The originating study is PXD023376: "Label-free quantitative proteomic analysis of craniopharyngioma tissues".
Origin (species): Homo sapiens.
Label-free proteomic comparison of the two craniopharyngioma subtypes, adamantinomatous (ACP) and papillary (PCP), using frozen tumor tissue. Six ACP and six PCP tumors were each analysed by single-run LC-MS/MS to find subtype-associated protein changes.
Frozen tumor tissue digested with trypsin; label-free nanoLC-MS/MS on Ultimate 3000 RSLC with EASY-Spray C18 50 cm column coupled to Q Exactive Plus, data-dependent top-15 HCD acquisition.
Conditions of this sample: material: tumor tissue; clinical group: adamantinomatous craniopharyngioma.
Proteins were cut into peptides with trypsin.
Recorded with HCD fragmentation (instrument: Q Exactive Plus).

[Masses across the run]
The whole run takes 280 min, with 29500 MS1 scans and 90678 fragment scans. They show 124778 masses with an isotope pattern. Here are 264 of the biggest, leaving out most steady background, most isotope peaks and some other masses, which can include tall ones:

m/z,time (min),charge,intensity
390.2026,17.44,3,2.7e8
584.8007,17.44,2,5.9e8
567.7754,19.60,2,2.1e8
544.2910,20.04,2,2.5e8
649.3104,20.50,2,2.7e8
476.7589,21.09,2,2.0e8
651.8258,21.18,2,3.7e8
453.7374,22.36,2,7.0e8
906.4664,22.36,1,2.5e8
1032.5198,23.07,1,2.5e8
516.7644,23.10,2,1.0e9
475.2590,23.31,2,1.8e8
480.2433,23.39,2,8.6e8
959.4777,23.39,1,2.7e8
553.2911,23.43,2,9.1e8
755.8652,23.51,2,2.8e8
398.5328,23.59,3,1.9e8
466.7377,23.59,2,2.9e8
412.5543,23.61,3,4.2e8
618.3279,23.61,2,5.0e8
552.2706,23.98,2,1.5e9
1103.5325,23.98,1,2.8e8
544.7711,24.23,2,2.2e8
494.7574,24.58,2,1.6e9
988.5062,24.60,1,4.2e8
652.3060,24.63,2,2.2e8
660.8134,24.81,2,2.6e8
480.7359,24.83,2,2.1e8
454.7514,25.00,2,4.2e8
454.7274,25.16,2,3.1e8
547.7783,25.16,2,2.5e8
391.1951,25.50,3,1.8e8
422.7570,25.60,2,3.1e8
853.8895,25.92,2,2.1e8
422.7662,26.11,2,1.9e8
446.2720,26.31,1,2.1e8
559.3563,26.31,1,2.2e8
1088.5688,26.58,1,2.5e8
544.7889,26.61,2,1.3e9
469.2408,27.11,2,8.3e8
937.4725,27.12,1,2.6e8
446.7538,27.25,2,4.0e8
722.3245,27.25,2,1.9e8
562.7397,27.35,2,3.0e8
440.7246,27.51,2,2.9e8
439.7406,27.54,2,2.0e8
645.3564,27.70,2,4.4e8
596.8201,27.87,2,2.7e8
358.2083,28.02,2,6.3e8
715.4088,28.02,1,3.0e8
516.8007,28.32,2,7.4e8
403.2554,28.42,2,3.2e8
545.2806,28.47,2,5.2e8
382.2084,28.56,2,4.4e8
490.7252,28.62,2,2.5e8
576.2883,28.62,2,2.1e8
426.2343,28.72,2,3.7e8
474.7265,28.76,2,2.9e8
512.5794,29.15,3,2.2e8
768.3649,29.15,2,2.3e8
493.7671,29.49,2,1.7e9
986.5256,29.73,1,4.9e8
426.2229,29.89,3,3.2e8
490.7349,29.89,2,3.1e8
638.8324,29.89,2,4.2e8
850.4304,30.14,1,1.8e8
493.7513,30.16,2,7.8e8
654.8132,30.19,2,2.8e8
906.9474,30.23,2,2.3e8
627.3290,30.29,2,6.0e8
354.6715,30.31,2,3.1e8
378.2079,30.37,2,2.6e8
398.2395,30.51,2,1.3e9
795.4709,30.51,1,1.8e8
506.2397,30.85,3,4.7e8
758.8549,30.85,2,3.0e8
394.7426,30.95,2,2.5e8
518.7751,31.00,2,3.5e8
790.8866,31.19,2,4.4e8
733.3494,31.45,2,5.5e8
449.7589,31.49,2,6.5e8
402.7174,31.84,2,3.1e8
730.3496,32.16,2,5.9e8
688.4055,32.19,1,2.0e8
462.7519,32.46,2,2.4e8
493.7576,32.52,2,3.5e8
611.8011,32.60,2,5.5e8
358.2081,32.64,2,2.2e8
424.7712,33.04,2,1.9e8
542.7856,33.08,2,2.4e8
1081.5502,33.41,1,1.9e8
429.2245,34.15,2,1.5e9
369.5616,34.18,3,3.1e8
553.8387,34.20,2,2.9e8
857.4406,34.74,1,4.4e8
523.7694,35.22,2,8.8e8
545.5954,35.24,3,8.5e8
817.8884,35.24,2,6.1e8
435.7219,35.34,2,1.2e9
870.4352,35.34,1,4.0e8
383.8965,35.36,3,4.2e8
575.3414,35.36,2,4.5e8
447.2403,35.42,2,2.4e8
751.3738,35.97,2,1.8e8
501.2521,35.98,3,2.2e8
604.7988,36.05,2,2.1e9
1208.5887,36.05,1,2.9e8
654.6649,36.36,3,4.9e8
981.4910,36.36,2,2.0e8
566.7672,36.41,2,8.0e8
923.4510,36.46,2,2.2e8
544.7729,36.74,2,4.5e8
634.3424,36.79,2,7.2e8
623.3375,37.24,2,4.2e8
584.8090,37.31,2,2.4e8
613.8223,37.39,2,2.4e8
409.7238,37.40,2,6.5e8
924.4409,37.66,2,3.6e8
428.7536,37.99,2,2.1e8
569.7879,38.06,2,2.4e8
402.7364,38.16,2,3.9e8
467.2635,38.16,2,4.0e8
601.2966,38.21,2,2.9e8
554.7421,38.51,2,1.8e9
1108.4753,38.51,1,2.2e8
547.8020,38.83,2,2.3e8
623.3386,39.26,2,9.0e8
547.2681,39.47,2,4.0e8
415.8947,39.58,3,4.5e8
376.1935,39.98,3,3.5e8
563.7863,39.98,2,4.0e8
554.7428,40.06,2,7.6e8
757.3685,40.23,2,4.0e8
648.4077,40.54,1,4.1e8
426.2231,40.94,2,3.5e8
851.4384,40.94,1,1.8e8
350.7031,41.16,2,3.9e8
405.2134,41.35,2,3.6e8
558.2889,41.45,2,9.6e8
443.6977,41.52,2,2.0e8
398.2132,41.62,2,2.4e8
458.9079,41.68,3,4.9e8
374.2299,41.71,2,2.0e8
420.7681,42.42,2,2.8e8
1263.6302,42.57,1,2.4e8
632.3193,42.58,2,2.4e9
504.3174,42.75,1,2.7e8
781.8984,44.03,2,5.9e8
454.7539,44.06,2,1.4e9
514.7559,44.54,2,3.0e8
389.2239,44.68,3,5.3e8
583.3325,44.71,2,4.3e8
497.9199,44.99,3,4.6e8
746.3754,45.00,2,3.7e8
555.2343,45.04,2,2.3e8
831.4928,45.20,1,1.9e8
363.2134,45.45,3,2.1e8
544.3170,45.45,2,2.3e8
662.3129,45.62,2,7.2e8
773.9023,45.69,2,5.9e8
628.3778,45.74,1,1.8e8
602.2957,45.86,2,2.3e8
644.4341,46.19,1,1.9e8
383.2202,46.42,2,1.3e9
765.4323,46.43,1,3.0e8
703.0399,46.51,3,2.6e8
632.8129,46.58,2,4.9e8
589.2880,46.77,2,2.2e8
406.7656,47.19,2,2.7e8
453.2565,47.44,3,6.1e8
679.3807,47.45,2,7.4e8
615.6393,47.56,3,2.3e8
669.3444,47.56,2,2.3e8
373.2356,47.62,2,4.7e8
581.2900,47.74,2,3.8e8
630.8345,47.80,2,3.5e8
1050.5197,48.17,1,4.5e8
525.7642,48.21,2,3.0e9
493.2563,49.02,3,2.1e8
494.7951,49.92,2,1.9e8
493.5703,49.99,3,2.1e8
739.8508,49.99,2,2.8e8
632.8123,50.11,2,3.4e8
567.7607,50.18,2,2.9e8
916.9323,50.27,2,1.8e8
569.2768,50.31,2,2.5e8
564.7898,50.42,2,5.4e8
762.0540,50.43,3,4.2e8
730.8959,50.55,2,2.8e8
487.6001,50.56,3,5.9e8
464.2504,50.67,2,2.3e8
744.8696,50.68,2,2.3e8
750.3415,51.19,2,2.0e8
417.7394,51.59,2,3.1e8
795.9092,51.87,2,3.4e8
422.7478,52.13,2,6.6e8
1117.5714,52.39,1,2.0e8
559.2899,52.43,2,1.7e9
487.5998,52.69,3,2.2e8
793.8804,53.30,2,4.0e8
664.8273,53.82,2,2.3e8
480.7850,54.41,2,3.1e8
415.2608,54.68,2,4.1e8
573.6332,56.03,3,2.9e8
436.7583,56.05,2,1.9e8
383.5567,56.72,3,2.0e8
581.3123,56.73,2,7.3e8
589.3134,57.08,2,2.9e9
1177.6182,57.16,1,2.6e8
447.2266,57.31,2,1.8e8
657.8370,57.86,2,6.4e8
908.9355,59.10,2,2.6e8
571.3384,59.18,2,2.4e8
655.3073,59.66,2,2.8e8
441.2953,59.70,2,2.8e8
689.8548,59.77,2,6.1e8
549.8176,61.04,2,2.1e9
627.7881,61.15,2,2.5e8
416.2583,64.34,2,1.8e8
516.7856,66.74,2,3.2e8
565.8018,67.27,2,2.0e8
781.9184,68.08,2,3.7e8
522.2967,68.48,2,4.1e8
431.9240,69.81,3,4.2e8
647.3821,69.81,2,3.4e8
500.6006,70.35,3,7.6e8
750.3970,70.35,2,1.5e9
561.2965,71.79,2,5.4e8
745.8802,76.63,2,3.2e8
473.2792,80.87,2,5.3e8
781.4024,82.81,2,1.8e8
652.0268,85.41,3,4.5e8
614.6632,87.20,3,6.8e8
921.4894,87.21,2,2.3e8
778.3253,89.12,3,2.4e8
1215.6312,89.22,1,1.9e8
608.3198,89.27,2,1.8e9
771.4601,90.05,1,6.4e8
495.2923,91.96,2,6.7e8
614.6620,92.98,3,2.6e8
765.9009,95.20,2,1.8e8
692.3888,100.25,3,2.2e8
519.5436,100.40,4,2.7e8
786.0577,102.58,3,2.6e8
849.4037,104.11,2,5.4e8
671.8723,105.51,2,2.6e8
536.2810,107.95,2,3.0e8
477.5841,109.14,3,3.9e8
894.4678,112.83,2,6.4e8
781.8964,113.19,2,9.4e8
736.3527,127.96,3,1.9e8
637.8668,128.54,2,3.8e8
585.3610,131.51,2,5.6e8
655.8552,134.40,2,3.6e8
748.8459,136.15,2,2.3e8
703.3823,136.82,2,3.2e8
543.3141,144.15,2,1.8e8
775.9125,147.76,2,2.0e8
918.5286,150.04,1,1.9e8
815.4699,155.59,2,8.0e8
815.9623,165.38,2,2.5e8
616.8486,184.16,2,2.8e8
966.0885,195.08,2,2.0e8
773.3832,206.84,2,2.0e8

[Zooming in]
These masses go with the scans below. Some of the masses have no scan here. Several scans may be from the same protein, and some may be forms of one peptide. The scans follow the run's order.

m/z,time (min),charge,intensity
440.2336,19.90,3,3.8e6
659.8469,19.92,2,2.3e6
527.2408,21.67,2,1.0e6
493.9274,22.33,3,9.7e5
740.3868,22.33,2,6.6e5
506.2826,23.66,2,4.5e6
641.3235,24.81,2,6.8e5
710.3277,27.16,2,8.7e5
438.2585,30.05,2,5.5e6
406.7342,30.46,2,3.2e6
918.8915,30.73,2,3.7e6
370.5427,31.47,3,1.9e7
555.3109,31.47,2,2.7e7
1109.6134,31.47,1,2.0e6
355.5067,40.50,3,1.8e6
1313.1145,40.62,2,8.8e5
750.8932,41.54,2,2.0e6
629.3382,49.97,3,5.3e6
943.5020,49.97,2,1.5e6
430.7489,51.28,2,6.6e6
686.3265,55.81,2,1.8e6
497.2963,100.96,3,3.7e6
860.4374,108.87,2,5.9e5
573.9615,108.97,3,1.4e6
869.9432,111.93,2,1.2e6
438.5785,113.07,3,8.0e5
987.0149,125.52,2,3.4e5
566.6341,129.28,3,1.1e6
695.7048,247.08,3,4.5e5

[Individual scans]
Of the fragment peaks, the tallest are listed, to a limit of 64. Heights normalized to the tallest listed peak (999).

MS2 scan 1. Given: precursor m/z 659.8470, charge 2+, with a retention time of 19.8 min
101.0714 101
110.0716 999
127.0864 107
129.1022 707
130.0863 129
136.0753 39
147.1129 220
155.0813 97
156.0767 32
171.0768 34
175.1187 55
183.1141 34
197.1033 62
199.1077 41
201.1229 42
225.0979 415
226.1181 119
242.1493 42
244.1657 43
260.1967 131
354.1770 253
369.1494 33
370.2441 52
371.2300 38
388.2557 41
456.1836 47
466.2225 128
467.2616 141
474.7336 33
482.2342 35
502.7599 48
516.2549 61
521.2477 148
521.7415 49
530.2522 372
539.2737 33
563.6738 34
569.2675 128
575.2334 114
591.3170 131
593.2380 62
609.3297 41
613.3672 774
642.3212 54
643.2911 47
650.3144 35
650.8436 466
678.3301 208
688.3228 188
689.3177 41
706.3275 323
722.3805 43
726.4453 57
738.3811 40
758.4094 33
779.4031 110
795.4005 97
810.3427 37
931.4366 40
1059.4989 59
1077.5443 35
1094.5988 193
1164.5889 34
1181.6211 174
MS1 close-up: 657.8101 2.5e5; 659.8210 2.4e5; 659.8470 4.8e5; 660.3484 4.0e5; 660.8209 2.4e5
Matched peaks: 147.1129: y1 +K, 260.1967: y2 +L, 388.2557: y3 +Q, 613.3672: y5 +PQ, 726.4453: y6 +L, 1094.5988: y10, 1181.6211: y11 +S, 591.3170: y11(2+), 225.0979: b2 +HS, 369.1494: b4 +GS, 456.1836: b5 +S, 593.2380: b6 +H, 706.3275: b7 +L, 931.4366: b9 +PQ, 466.2225: b9(2+), 1059.4989: b10 +Q, 530.2522: b10(2+), 129.1022: y1-H2O, 130.0863: y1-NH3, 370.2441: y3-H2O, 371.2300: y3-NH3, 467.2616: y8-NH3(2+), 575.2334: b6-H2O, 688.3228: b7-H2O, 521.2477: b10-H2O(2+), 521.7415: b10-NH3(2+), 197.1033: a2, 678.3301: a7, 650.8436: precursor-H2O(2+), 226.1181: int PQ, 242.1493: int QL, 354.1770: int PQQ, 101.0714: imm Q, 110.0716: imm H
Proposed sequence: HSGSSHLPQQLK
Reliability: secure

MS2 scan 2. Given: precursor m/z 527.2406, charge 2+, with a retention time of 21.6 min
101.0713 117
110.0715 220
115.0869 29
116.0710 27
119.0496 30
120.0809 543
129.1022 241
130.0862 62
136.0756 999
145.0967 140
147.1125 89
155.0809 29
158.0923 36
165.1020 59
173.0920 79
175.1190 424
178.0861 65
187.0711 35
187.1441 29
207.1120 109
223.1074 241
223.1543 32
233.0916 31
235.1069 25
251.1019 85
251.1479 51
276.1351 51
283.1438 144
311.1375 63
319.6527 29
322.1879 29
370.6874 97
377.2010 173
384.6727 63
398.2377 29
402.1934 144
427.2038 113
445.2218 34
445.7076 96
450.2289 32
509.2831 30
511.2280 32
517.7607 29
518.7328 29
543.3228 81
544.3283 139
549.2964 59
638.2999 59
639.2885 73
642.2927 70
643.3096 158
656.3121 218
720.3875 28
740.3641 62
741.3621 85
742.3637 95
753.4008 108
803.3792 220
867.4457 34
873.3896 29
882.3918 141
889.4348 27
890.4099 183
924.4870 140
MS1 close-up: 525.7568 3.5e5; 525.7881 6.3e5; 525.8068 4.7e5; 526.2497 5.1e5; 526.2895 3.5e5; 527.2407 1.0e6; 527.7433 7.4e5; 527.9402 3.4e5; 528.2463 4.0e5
Matched peaks: 175.1190: y1 +R, 427.2038: y3 +HD, 656.3121: y5 +QT, 803.3792: y6 +F, 402.1934: y6(2+), 890.4099: y7 +S, 445.7076: y7(2+), 251.1019: b2 +YS, 158.0923: y1-NH3, 511.2280: y4-NH3, 638.2999: y5-H2O, 639.2885: y5-NH3, 319.6527: y5-H2O(2+), 873.3896: y7-NH3, 233.0916: b2-H2O, 223.1074: a2, 518.7328: precursor-NH3(2+), 207.1120: int SF-CO, 235.1069: int SF, 276.1351: int FQ, 101.0713: imm Q, 110.0715: imm H, 120.0809: imm F, 136.0756: imm Y
Proposed sequence: YSFQTHDR
Reliability: secure

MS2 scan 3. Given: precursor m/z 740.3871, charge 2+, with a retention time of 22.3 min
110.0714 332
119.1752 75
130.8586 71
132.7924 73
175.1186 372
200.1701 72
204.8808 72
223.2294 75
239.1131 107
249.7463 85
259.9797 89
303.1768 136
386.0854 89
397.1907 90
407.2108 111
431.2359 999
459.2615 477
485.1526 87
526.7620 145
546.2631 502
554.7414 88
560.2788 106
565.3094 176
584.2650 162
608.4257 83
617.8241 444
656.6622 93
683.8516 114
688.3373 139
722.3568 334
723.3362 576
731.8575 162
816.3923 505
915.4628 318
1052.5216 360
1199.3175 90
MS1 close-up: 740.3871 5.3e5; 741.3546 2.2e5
Matched peaks: 175.1186: y1 +R, 303.1768: y2 +Q, 560.2788: y4 +QE, 688.3373: y5 +Q, 816.3923: y6 +Q, 915.4628: y7 +V, 1052.5216: y8 +H, 526.7620: y8(2+), 683.8516: y11(2+) +SNL, 565.3094: b5, 110.0714: imm H
Proposed sequence: LSNLHVQQQEQR
Reliability: secure

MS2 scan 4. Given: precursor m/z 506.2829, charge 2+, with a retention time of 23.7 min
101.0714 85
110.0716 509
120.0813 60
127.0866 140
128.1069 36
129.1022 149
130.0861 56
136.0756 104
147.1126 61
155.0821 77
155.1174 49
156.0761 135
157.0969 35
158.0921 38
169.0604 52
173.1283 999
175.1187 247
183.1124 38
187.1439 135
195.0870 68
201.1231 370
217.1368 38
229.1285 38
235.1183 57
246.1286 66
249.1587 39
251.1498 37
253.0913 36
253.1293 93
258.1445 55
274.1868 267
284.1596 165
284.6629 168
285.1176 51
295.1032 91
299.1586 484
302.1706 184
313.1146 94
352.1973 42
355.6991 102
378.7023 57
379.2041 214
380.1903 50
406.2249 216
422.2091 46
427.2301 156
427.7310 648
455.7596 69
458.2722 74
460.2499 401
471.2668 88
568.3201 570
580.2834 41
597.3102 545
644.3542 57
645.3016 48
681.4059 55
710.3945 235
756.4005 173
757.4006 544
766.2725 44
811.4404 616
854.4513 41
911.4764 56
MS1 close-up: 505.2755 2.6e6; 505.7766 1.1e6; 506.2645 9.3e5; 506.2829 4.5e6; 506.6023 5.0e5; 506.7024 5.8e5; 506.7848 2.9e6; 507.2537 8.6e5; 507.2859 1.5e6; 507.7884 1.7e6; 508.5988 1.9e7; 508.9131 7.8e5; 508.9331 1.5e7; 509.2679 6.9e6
Matched peaks: 175.1187: y1 +R, 274.1868: y2 +V, 460.2499: y4 +GE, 597.3102: y5 +H, 299.1586: y5(2+), 710.3945: y6 +L, 355.6991: y6(2+), 811.4404: y7 +T, 406.2249: y7(2+), 455.7596: y8(2+) +V, 201.1231: b2 +TV, 302.1706: b3 +T, 158.0921: y1-NH3, 580.2834: y5-NH3, 183.1124: b2-H2O, 284.1596: b3-H2O, 173.1283: a2, 195.0870: int HG, 251.1498: int LH, 352.1973: int TLH, 110.0716: imm H
Proposed sequence: TVTLHGEVR
Reliability: secure

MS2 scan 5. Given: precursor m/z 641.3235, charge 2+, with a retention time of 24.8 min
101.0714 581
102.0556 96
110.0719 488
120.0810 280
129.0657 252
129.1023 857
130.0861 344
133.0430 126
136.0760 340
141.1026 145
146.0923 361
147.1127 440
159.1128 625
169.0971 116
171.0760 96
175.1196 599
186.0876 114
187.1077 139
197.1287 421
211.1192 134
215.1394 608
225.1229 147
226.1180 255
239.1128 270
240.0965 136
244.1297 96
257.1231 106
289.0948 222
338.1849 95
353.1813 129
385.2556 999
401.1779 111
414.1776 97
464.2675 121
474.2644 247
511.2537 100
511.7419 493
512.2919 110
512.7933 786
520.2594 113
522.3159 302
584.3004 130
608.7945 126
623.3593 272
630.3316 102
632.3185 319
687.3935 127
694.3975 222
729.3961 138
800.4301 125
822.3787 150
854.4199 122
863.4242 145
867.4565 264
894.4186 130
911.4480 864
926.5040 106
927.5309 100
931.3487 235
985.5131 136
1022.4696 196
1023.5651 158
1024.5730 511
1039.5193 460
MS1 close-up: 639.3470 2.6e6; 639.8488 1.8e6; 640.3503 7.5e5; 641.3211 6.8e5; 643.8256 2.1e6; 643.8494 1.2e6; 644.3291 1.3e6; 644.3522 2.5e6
Matched peaks: 175.1196: y1 +R, 385.2556: y3 +PL, 522.3159: y4 +H, 623.3593: y5 +T, 694.3975: y6 +A, 854.4199: y7 +C[Carbamidomethyl], 911.4480: y8 +G, 1039.5193: y9 +Q, 520.2594: y9(2+), 894.4186: y8-NH3, 1022.4696: y9-NH3, 511.2537: y9-H2O(2+), 511.7419: y9-NH3(2+), 225.1229: b2-H2O, 353.1813: b3-H2O, 102.0556: a1, 215.1394: a2, 632.3185: precursor-H2O(2+), 289.0948: int GC[Carbamidomethyl]A, 101.0714: imm Q, 110.0719: imm H, 133.0430: imm C(cam)
Proposed sequence: ELQGC[Carbamidomethyl]ATHPLR
Reliability: secure

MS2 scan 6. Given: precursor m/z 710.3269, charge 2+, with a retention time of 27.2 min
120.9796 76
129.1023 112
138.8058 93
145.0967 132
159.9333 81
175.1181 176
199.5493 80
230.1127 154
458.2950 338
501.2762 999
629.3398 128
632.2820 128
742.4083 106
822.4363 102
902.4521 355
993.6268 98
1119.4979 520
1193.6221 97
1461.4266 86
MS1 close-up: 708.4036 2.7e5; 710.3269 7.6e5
Matched peaks: 175.1181: y1 +R, 501.2762: y5, 629.3398: y6 +Q, 902.4521: y8 +C[Carbamidomethyl]L, 1119.4979: y10 +GC[Carbamidomethyl], 230.1127: b3 +TAG, 145.0967: a2
Proposed sequence: TAGAGC[Carbamidomethyl]C[Carbamidomethyl]LQPATGR
Reliability: secure

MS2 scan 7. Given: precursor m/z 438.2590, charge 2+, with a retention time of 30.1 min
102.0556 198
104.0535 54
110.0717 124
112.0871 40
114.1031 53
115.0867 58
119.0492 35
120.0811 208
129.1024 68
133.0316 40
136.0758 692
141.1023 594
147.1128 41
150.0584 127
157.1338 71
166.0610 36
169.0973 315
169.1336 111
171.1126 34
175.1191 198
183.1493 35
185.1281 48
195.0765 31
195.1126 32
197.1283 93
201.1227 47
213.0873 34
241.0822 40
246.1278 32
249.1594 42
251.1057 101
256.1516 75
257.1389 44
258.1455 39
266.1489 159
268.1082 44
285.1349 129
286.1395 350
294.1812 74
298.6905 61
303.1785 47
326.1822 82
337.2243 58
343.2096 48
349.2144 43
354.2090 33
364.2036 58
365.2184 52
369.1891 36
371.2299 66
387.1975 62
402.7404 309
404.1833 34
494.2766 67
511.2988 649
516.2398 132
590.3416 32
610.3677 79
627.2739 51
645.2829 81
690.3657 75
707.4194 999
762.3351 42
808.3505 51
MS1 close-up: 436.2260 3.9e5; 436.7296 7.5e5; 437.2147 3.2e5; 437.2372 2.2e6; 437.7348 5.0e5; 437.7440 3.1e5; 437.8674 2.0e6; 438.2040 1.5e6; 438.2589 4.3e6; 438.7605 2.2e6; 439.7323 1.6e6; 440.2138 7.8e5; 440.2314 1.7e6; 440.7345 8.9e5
Matched peaks: 175.1191: y1 +R, 343.2096: y3 +PA, 511.2988: y5 +PA, 256.1516: y5(2+), 610.3677: y6 +V, 707.4194: y7 +P, 402.7404: y8(2+) +P, 169.0973: b2 +AP, 266.1489: b3 +P, 365.2184: b4 +V, 326.1822: y3-NH3, 494.2766: y5-NH3, 141.1023: a2, 337.2243: a4, 169.1336: int PV-CO, 195.1126: int PP, 197.1283: int PV, 294.1812: int PPV, 112.0871: imm R-NH3
Proposed sequence: APPVPAPAR
Reliability: secure

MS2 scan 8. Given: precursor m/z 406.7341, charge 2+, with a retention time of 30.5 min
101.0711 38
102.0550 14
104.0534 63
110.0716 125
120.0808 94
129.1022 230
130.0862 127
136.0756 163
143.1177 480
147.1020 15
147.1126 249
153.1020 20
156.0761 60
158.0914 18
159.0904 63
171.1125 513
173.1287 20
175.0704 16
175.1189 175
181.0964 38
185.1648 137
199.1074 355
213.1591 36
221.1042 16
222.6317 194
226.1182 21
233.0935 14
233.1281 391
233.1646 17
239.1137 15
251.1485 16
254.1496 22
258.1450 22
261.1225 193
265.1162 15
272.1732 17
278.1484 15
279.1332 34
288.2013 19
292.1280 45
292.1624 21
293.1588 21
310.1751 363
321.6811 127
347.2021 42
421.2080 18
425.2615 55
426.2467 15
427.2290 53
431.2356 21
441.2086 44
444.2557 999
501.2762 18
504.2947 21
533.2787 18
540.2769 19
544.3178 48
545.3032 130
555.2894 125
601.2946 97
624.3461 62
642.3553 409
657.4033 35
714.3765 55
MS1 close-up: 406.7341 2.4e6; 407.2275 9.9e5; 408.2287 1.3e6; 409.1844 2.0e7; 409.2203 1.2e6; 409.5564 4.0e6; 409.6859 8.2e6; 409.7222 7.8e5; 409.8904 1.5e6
Matched peaks: 175.1189: y1 +R, 347.2021: y3 +TA, 444.2557: y4 +P, 222.6317: y4(2+), 545.3032: y5 +T, 642.3553: y6 +P, 321.6811: y6(2+), 171.1125: b2 +GL, 158.0914: y1-NH3, 426.2467: y4-H2O, 427.2290: y4-NH3, 624.3461: y6-H2O, 153.1020: b2-H2O, 143.1177: a2, 181.0964: int PT-H2O, 199.1074: int PT
Proposed sequence: GLPTPTAR
Reliability: secure

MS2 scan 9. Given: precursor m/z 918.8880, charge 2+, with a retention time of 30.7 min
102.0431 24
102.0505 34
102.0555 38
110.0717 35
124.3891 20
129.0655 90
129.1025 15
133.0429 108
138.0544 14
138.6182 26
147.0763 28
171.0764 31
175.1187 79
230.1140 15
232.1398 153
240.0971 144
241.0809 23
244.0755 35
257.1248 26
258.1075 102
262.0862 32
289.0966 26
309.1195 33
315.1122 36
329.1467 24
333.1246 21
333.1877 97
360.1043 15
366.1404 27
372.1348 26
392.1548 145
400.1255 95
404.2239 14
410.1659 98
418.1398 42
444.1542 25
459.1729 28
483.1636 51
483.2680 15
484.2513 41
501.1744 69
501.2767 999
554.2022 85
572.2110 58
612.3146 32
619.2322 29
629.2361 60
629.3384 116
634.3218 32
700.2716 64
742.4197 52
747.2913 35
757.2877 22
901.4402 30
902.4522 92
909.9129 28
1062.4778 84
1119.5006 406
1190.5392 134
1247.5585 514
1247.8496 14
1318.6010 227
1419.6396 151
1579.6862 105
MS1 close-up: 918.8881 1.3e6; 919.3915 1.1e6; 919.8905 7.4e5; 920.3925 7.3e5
Compared with scan 6, this peptide measures about 417.12 Da heavier. Shared peaks include scan 6's y1, y5, y6, y8 and y10.
Matched peaks: 175.1187: y1 +R, 232.1398: y2 +G, 333.1877: y3 +T, 404.2239: y4 +A, 501.2767: y5 +P, 629.3384: y6 +Q, 742.4197: y7 +L, 902.4522: y8 +C[Carbamidomethyl], 1062.4778: y9 +C[Carbamidomethyl], 1119.5006: y10 +G, 1190.5392: y11 +A, 1247.5585: y12 +G, 1318.6010: y13 +A, 1419.6396: y14 +T, 1579.6862: y15 +C[Carbamidomethyl], 258.1075: b2 +EQ, 418.1398: b3 +C[Carbamidomethyl], 483.2680: y5-H2O, 484.2513: y5-NH3, 612.3146: y6-NH3, 240.0971: b2-H2O, 241.0809: b2-NH3, 400.1255: b3-H2O, 501.1744: b4-H2O, 572.2110: b5-H2O, 629.2361: b6-H2O, 700.2716: b7-H2O, 757.2877: b8-H2O, 102.0555: a1, 230.1140: a2, 129.0655: int AG, 244.0755: int C[Carbamidomethyl]T-H2O, 257.1248: int AGAG, 262.0862: int C[Carbamidomethyl]T, 289.0966: int QC[Carbamidomethyl], 315.1122: int C[Carbamidomethyl]TA-H2O, 333.1246: int C[Carbamidomethyl]TA, 133.0429: imm C(cam)
Proposed sequence: EQC[Carbamidomethyl]TAGAGC[Carbamidomethyl]C[Carbamidomethyl]LQPATGR
Reliability: probable

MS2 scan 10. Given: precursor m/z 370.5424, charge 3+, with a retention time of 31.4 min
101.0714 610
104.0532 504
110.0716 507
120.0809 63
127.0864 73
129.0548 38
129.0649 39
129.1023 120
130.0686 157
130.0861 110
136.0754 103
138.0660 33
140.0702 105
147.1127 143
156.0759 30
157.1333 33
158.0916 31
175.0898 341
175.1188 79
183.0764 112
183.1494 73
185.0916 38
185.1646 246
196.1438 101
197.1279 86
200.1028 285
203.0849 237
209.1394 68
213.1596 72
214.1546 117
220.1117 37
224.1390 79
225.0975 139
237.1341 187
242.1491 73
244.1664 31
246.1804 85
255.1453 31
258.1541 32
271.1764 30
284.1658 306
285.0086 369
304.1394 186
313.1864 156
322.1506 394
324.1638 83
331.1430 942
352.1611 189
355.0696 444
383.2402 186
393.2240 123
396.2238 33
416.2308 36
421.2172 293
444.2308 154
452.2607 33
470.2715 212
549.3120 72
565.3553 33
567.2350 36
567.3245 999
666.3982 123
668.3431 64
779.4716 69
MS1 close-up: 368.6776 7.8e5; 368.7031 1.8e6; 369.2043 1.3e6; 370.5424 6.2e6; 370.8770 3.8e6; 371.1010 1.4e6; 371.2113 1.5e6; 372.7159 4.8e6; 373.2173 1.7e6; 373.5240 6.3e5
Matched peaks: 147.1127: y1 +K, 246.1804: y2 +V, 383.2402: y3 +H, 470.2715: y4 +S, 567.3245: y5 +P, 284.1658: y5(2+), 666.3982: y6 +V, 779.4716: y7 +L, 203.0849: b2 +MA, 331.1430: b3 +Q, 444.2308: b4 +L, 129.1023: y1-H2O, 130.0861: y1-NH3, 452.2607: y4-H2O, 549.3120: y5-H2O, 175.0898: a2, 416.2308: a4, 185.0916: int PS, 185.1646: int LV-CO, 197.1279: int VP, 200.1028: int AQ, 209.1394: int HV-CO, 213.1596: int LV, 214.1546: int QL-CO, 225.0975: int SH, 237.1341: int HV, 242.1491: int QL, 304.1394: int PSH-H2O, 313.1864: int AQL, 322.1506: int PSH, 324.1638: int SHV, 421.2172: int VPSH, 101.0714: imm Q, 104.0532: imm M, 110.0716: imm H
Proposed sequence: MAQLVPSHVK
Reliability: secure

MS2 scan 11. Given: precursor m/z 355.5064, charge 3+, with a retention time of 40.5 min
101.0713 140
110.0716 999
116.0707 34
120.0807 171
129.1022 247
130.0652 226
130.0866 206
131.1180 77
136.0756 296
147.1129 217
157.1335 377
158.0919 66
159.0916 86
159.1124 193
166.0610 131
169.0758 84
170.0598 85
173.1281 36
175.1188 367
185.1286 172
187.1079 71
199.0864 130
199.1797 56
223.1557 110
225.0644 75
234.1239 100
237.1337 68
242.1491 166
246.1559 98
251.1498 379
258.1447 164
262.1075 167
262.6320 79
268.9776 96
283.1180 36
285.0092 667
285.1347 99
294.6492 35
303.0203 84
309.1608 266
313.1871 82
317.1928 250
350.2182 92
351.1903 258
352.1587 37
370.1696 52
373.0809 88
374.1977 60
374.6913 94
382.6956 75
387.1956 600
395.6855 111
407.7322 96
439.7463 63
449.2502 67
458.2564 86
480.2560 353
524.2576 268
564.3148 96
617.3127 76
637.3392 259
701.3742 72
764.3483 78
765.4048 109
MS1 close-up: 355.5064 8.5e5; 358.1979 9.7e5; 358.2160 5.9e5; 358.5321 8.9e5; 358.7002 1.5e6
Matched peaks: 175.1188: y1 +R, 246.1559: y2 +A, 317.1928: y3 +A, 480.2560: y4 +Y, 617.3127: y5 +H, 309.1608: y5(2+), 382.6956: y6(2+) +F, 158.0919: y1-NH3, 283.1180: b2-H2O, 110.0716: imm H, 120.0807: imm F, 136.0756: imm Y, 159.0916: imm W
Proposed sequence: NWFHYAAR
Reliability: secure
Probably mixed in: LALQLHPDR, 3+, precursor 354.87. Ions: 185.1286: b2, 387.1956: y3, 524.2576: y4, 637.3392: y5, 765.4048: y6

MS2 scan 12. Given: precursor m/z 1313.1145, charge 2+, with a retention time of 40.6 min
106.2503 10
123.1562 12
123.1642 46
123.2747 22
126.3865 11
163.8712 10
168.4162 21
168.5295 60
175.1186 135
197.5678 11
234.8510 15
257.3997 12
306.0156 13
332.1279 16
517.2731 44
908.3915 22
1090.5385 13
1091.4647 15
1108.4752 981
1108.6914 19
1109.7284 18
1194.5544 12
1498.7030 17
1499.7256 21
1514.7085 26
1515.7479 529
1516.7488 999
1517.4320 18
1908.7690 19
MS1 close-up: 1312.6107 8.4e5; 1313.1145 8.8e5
Matched peaks: none made
Proposed sequence: not identified

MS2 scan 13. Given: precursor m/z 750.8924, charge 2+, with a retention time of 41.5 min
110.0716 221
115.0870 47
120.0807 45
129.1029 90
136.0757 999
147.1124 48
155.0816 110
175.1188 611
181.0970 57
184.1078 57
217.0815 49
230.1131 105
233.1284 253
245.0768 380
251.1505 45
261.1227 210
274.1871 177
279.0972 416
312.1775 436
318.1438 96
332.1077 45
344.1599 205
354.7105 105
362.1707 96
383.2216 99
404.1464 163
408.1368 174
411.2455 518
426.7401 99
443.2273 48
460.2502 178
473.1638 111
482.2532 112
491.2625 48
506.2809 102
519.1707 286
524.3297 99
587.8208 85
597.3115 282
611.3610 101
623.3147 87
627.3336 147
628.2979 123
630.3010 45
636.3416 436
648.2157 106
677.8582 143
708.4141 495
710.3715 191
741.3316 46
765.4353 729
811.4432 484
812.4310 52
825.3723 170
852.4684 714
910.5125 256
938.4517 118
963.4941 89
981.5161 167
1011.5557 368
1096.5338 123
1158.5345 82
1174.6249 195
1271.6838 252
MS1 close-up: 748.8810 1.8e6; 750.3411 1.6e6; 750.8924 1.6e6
Relative to scan 4, this peptide measures about 489.22 Da heavier. The peaks in common include scan 4's y1, y2, y4, y5 and y7.
Matched peaks: 175.1188: y1 +R, 274.1871: y2 +V, 460.2502: y4 +GE, 597.3115: y5 +H, 811.4432: y7 +TL, 910.5125: y8 +V, 1011.5557: y9 +T, 506.2809: y9(2+), 1174.6249: y10 +Y, 587.8208: y10(2+), 1271.6838: y11 +P, 636.3416: y11(2+), 230.1131: b3 +AGT, 443.2273: y4-NH3, 627.3336: y11-H2O(2+), 677.8582: y12-H2O(2+), 344.1599: int TPY-H2O, 362.1707: int TPY, 110.0716: imm H, 136.0757: imm Y
Proposed sequence: AGTPYTVTLHGEVR
Reliability: secure

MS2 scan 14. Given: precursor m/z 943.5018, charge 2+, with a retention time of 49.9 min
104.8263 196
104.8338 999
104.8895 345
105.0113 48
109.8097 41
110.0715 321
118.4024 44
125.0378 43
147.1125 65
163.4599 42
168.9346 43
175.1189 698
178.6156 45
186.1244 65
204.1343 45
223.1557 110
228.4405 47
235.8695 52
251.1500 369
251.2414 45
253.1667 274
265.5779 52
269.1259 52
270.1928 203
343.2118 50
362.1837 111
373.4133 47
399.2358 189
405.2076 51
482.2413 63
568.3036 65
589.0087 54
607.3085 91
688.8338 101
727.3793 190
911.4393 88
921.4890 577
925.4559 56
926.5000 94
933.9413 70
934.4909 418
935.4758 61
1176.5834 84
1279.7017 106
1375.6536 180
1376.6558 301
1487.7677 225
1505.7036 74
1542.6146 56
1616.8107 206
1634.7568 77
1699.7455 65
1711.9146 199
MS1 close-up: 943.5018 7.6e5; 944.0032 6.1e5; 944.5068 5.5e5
Matched peaks: 175.1189: y1 +R, 405.2076: y3 +TE, 607.3085: y5 +TT, 1176.5834: y10, 1487.7677: y13 +PLT, 1616.8107: y14 +E, 270.1928: b2 +IR, 399.2358: b3 +E, 1279.7017: b11, 253.1667: b2-NH3, 934.4909: precursor-H2O(2+)
Proposed sequence: IREPLTAQQLETTTER
Reliability: probable

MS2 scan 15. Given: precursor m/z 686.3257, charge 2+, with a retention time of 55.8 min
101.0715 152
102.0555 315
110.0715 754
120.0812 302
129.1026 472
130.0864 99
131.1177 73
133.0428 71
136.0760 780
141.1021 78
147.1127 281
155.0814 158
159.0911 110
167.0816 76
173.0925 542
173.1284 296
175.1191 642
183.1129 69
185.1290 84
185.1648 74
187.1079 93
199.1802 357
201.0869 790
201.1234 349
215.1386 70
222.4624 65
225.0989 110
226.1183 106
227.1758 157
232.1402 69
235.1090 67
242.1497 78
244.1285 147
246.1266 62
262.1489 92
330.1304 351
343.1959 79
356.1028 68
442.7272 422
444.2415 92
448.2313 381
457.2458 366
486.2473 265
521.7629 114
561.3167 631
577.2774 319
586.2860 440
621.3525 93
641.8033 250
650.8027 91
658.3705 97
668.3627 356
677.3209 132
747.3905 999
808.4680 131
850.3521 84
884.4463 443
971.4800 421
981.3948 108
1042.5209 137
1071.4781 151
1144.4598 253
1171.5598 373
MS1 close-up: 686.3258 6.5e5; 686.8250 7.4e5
Matched peaks: 175.1191: y1 +R, 262.1489: y2 +S, 448.2313: y3 +W, 561.3167: y4 +L, 747.3905: y5 +W, 884.4463: y6 +H, 442.7272: y6(2+), 971.4800: y7 +S, 486.2473: y7(2+), 1042.5209: y8 +A, 521.7629: y8(2+), 1171.5598: y9 +E, 586.2860: y9(2+), 650.8027: y10(2+) +E, 201.0869: b2 +AE, 330.1304: b3 +E, 577.2774: y9-H2O(2+), 641.8033: y10-H2O(2+), 173.0925: a2, 677.3209: precursor-H2O(2+), 225.0989: int SH, 102.0555: imm E, 110.0715: imm H, 159.0911: imm W
Proposed sequence: AEEASHWLWSR
Reliability: secure

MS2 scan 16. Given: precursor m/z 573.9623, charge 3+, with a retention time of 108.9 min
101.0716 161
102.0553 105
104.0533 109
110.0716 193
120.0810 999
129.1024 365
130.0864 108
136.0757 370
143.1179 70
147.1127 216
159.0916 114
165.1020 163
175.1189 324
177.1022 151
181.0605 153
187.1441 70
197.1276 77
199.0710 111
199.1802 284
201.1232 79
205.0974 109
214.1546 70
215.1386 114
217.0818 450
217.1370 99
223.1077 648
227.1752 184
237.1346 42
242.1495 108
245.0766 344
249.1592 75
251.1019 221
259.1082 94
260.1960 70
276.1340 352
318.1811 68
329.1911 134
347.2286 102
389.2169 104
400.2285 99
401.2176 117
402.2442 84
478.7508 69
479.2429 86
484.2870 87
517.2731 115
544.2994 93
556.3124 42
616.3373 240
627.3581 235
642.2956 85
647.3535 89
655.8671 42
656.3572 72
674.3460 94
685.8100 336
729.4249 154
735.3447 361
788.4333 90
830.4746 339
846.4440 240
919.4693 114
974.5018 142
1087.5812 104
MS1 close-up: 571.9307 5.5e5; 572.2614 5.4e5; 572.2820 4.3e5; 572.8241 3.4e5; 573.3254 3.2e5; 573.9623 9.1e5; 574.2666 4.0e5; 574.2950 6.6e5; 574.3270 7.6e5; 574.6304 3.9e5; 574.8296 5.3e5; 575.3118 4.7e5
Matched peaks: 147.1127: y1 +K, 260.1960: y2 +L, 347.2286: y3 +S, 484.2870: y4 +H, 647.3535: y5 +Y, 846.4440: y7 +AQ, 974.5018: y8 +Q, 1087.5812: y9 +L, 544.2994: y9(2+), 245.0766: b2 +DE, 129.1024: y1-H2O, 130.0864: y1-NH3, 478.7508: y8-H2O(2+), 479.2429: y8-NH3(2+), 655.8671: y11-H2O(2+), 656.3572: y11-NH3(2+), 217.0818: a2, 389.2169: int FQL, 101.0716: imm Q, 102.0553: imm E, 110.0716: imm H, 120.0810: imm F, 136.0757: imm Y
Proposed sequence: DEFQLLQAQYHSLK
Reliability: secure
Probably mixed in: GFITIVDVQR, 2+, precursor 574.33. Ions: 175.1189: y1, 205.0974: b2, 318.1811: b3, 402.2442: y3, 517.2731: y4, 616.3373: y5, 729.4249: y6, 830.4746: y7

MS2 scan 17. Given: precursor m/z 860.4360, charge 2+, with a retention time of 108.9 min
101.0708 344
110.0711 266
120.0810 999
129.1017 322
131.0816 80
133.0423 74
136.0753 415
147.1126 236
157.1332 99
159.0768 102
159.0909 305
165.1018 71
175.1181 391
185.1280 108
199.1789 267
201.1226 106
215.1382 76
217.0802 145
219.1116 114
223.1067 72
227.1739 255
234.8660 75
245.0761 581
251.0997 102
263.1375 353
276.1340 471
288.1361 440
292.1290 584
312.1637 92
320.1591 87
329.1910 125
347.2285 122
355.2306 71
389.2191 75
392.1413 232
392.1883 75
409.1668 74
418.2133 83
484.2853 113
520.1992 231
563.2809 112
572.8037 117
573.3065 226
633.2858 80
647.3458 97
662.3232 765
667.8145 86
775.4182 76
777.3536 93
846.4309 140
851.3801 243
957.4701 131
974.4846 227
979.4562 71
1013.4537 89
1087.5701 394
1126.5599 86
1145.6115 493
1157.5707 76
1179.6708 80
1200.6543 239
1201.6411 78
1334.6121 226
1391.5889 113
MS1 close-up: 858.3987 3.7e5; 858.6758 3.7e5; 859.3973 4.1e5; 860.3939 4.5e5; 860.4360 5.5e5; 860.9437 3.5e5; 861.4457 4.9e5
Same neutral mass as scan 16, at another charge and at about the same time. Recurring here: scan 16's b2, y1, y3, y4, y5, y7, y8 and y9.
Matched peaks: 147.1126: y1 +K, 347.2285: y3 +SL, 484.2853: y4 +H, 647.3458: y5 +Y, 775.4182: y6 +Q, 846.4309: y7 +A, 974.4846: y8 +Q, 1087.5701: y9 +L, 1200.6543: y10 +L, 245.0761: b2 +DE, 392.1413: b3 +F, 520.1992: b4 +Q, 633.2858: b5 +L, 129.1017: y1-H2O, 957.4701: y8-NH3, 217.0802: a2, 355.2306: int QLL, 101.0708: imm Q, 110.0711: imm H, 120.0810: imm F, 136.0753: imm Y
Proposed sequence: DEFQLLQAQYHSLK
Reliability: secure

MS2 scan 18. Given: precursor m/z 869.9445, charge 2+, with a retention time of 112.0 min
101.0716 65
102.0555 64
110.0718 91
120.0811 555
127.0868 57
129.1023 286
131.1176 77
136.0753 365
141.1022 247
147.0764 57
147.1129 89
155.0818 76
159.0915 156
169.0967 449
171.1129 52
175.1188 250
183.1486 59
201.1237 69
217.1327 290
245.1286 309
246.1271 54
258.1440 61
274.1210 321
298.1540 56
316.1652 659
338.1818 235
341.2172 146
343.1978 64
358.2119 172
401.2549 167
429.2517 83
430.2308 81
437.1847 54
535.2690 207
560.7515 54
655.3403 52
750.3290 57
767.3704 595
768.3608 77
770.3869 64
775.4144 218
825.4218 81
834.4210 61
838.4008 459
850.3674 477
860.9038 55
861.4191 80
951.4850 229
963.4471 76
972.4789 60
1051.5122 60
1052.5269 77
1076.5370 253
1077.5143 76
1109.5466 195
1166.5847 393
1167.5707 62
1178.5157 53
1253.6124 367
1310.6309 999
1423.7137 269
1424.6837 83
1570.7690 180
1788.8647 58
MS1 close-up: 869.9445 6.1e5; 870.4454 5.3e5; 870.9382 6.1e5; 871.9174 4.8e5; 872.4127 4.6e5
Matched peaks: 175.1188: y1 +R, 767.3704: y7, 838.4008: y8 +A, 951.4850: y9 +I, 1052.5269: y10 +T, 1109.5466: y11 +G, 1166.5847: y12 +G, 1253.6124: y13 +S, 1310.6309: y14 +G, 1423.7137: y15 +L, 1570.7690: y16 +F, 834.4210: y17(2+) +P, 169.0967: b2 +AP, 316.1652: b3 +F, 429.2517: b4 +L, 245.1286: y2-NH3, 750.3290: y7-NH3, 825.4218: y17-H2O(2+), 298.1540: b3-H2O, 770.3869: b9-H2O, 141.1022: a2, 401.2549: a4, 861.4191: precursor-NH3(2+), 171.1129: int LG, 258.1440: int LGS, 343.1978: int GTIA, 358.2119: int PFL, 120.0811: imm F
Proposed sequence: APFLGSGGTIAPSSFSSR
Reliability: secure

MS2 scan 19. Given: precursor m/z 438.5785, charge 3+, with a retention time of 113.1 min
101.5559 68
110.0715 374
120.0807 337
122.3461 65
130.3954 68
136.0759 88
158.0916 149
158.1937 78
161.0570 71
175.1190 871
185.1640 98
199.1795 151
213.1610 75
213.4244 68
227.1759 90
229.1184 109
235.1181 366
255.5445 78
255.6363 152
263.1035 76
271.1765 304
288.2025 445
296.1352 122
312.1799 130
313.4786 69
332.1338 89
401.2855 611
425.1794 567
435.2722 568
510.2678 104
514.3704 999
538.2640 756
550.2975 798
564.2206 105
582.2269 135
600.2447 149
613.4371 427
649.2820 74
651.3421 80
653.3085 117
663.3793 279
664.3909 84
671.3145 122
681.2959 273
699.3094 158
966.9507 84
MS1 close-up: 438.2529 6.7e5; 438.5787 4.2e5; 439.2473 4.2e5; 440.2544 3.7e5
Matched peaks: 175.1190: y1 +R, 288.2025: y2 +I, 435.2722: y3 +F, 550.2975: y4 +D, 663.3793: y5 +L, 296.1352: b3 +SAH, 425.1794: b4 +E, 538.2640: b5 +I, 651.3421: b6 +I, 158.0916: y1-NH3, 271.1765: y2-NH3, 510.2678: a5, 199.1795: int II-CO, 227.1759: int II, 229.1184: int LD, 263.1035: int DF, 110.0715: imm H, 120.0807: imm F
Proposed sequence: SAHEIILDFIR
Reliability: secure

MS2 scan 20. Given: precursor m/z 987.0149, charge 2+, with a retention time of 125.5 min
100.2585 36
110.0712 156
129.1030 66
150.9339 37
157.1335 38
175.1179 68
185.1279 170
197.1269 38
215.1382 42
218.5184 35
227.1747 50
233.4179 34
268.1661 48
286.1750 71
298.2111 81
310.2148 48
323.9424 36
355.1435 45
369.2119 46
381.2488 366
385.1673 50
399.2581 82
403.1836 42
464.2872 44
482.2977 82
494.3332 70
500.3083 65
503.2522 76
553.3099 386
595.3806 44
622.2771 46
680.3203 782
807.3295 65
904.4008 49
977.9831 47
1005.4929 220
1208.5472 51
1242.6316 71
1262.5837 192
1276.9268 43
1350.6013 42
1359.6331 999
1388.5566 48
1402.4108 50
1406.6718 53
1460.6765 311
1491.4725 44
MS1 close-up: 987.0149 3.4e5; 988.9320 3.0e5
Matched peaks: 175.1179: y1 +R, 553.3099: y5, 1005.4929: y9, 503.2522: y9(2+), 1262.5837: y11 +PC[Carbamidomethyl], 1359.6331: y12 +P, 680.3203: y12(2+), 1460.6765: y13 +T, 185.1279: b2 +AL, 298.2111: b3 +L, 399.2581: b4 +T, 381.2488: b4-H2O, 494.3332: b5-H2O, 595.3806: b6-H2O, 157.1335: a2, 197.1269: int LT-H2O, 215.1382: int LT, 227.1747: int LL, 355.1435: int PPC[Carbamidomethyl]
Proposed sequence: ALLTITPPC[Carbamidomethyl]PPEEPPPSR with an M+1 precursor
Reliability: secure

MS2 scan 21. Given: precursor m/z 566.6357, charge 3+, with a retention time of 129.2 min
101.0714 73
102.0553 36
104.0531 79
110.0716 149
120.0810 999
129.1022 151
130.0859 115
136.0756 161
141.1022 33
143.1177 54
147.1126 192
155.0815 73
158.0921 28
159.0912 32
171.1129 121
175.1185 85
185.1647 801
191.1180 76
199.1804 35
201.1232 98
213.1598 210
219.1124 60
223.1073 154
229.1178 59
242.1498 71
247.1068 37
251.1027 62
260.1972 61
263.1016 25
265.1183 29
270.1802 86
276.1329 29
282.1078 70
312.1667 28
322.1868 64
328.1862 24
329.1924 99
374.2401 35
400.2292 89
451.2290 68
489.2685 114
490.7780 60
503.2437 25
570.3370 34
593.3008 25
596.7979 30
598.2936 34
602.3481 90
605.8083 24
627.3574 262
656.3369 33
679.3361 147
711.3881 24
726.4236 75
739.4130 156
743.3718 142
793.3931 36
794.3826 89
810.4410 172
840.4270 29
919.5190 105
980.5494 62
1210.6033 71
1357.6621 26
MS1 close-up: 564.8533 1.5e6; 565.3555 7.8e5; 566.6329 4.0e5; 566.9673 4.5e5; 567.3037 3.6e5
Matched peaks: 147.1126: y1 +K, 260.1972: y2 +L, 739.4130: y6, 1357.6621: y12, 679.3361: y12(2+), 743.3718: y14(2+) +GA, 213.1598: b2 +VI, 270.1802: b3 +G, 129.1022: y1-H2O, 130.0859: y1-NH3, 656.3369: b7-H2O, 185.1647: a2, 143.1177: int IG-CO, 171.1129: int IG, 201.1232: int EV-CO, 229.1178: int EV, 242.1498: int IGA, 102.0553: imm E, 104.0531: imm M, 120.0810: imm F, 136.0756: imm Y
Proposed sequence: VIGAGEFGEVYKGMLK
Reliability: probable

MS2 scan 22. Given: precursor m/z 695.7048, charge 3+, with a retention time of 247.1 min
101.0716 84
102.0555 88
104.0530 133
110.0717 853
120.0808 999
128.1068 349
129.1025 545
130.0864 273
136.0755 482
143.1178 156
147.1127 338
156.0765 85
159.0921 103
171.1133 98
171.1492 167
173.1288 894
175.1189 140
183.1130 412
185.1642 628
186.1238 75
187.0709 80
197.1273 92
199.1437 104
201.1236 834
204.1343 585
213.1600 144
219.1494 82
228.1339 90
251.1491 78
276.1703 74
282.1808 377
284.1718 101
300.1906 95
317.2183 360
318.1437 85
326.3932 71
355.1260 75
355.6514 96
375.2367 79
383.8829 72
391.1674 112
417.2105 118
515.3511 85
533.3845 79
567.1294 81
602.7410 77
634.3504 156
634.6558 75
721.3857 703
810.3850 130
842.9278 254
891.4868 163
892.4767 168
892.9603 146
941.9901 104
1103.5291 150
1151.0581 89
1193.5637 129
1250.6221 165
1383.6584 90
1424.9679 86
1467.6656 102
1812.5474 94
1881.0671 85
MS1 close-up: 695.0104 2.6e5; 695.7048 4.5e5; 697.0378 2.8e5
Matched peaks: none made
Proposed sequence: no reliable match

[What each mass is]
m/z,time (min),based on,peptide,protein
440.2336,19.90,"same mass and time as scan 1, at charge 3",HSGSSHLPQQLK,TLE5
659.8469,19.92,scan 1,HSGSSHLPQQLK,TLE5
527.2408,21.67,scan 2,YSFQTHDR,AKT1
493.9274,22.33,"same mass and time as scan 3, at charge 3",LSNLHVQQQEQR,ARHGEF40
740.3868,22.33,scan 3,LSNLHVQQQEQR,ARHGEF40
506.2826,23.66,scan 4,TVTLHGEVR,TNC
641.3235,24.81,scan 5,ELQGC[Carbamidomethyl]ATHPLR,ARHGEF40
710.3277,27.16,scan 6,TAGAGC[Carbamidomethyl]C[Carbamidomethyl]LQPATGR,TNC
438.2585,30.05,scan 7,APPVPAPAR,CC2D1A
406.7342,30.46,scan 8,GLPTPTAR,CC2D1A
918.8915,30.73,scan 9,EQC[Carbamidomethyl]TAGAGC[Carbamidomethyl]C[Carbamidomethyl]LQPATGR,TNC
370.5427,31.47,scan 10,MAQLVPSHVK,EPHX1
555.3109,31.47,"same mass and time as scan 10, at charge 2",MAQLVPSHVK,EPHX1
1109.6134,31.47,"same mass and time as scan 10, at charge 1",MAQLVPSHVK,EPHX1
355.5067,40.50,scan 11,NWFHYAAR,SMG9
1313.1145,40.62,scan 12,unknown,-
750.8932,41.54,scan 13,AGTPYTVTLHGEVR,TNC
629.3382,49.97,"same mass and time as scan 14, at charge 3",IREPLTAQQLETTTER,CC2D1A
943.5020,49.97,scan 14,IREPLTAQQLETTTER,CC2D1A
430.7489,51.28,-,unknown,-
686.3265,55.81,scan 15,AEEASHWLWSR,PLXNB2
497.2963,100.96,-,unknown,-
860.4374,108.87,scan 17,DEFQLLQAQYHSLK,TLE5
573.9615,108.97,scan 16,DEFQLLQAQYHSLK,TLE5
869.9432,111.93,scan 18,APFLGSGGTIAPSSFSSR,NEK1
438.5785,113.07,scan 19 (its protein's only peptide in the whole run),SAHEIILDFIR,SPIRE1 (rests on one peptide)
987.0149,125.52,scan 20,ALLTITPPC[Carbamidomethyl]PPEEPPPSR with an M+1 precursor,ARHGEF40
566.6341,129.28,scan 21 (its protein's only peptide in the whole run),VIGAGEFGEVYKGMLK,EPHA2 (rests on one peptide)
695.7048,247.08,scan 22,unknown,-

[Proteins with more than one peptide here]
- Scans 1, 16 and 17: 2 peptides of TLE family member 5 (TLE5, Q08117). These scans cover residues 8-19 and 31-44 of its 197 residues.
- Scans 3, 5 and 20: 3 peptides of Rho guanine nucleotide exchange factor 40 (ARHGEF40, Q8TER5). These scans cover residues 548-565, 772-783 and 1144-1154 of its 1519 residues.
- Scans 4, 6, 9 and 13: 4 peptides of Tenascin (TNC, P24821). These scans cover residues 138-154 and 1318-1331 of its 2201 residues.
- Scans 7, 8 and 14: 3 peptides of Coiled-coil and C2 domain-containing protein 1A (CC2D1A, Q6P1N0). These scans cover residues 630-637, 790-805 and 827-835 of its 951 residues.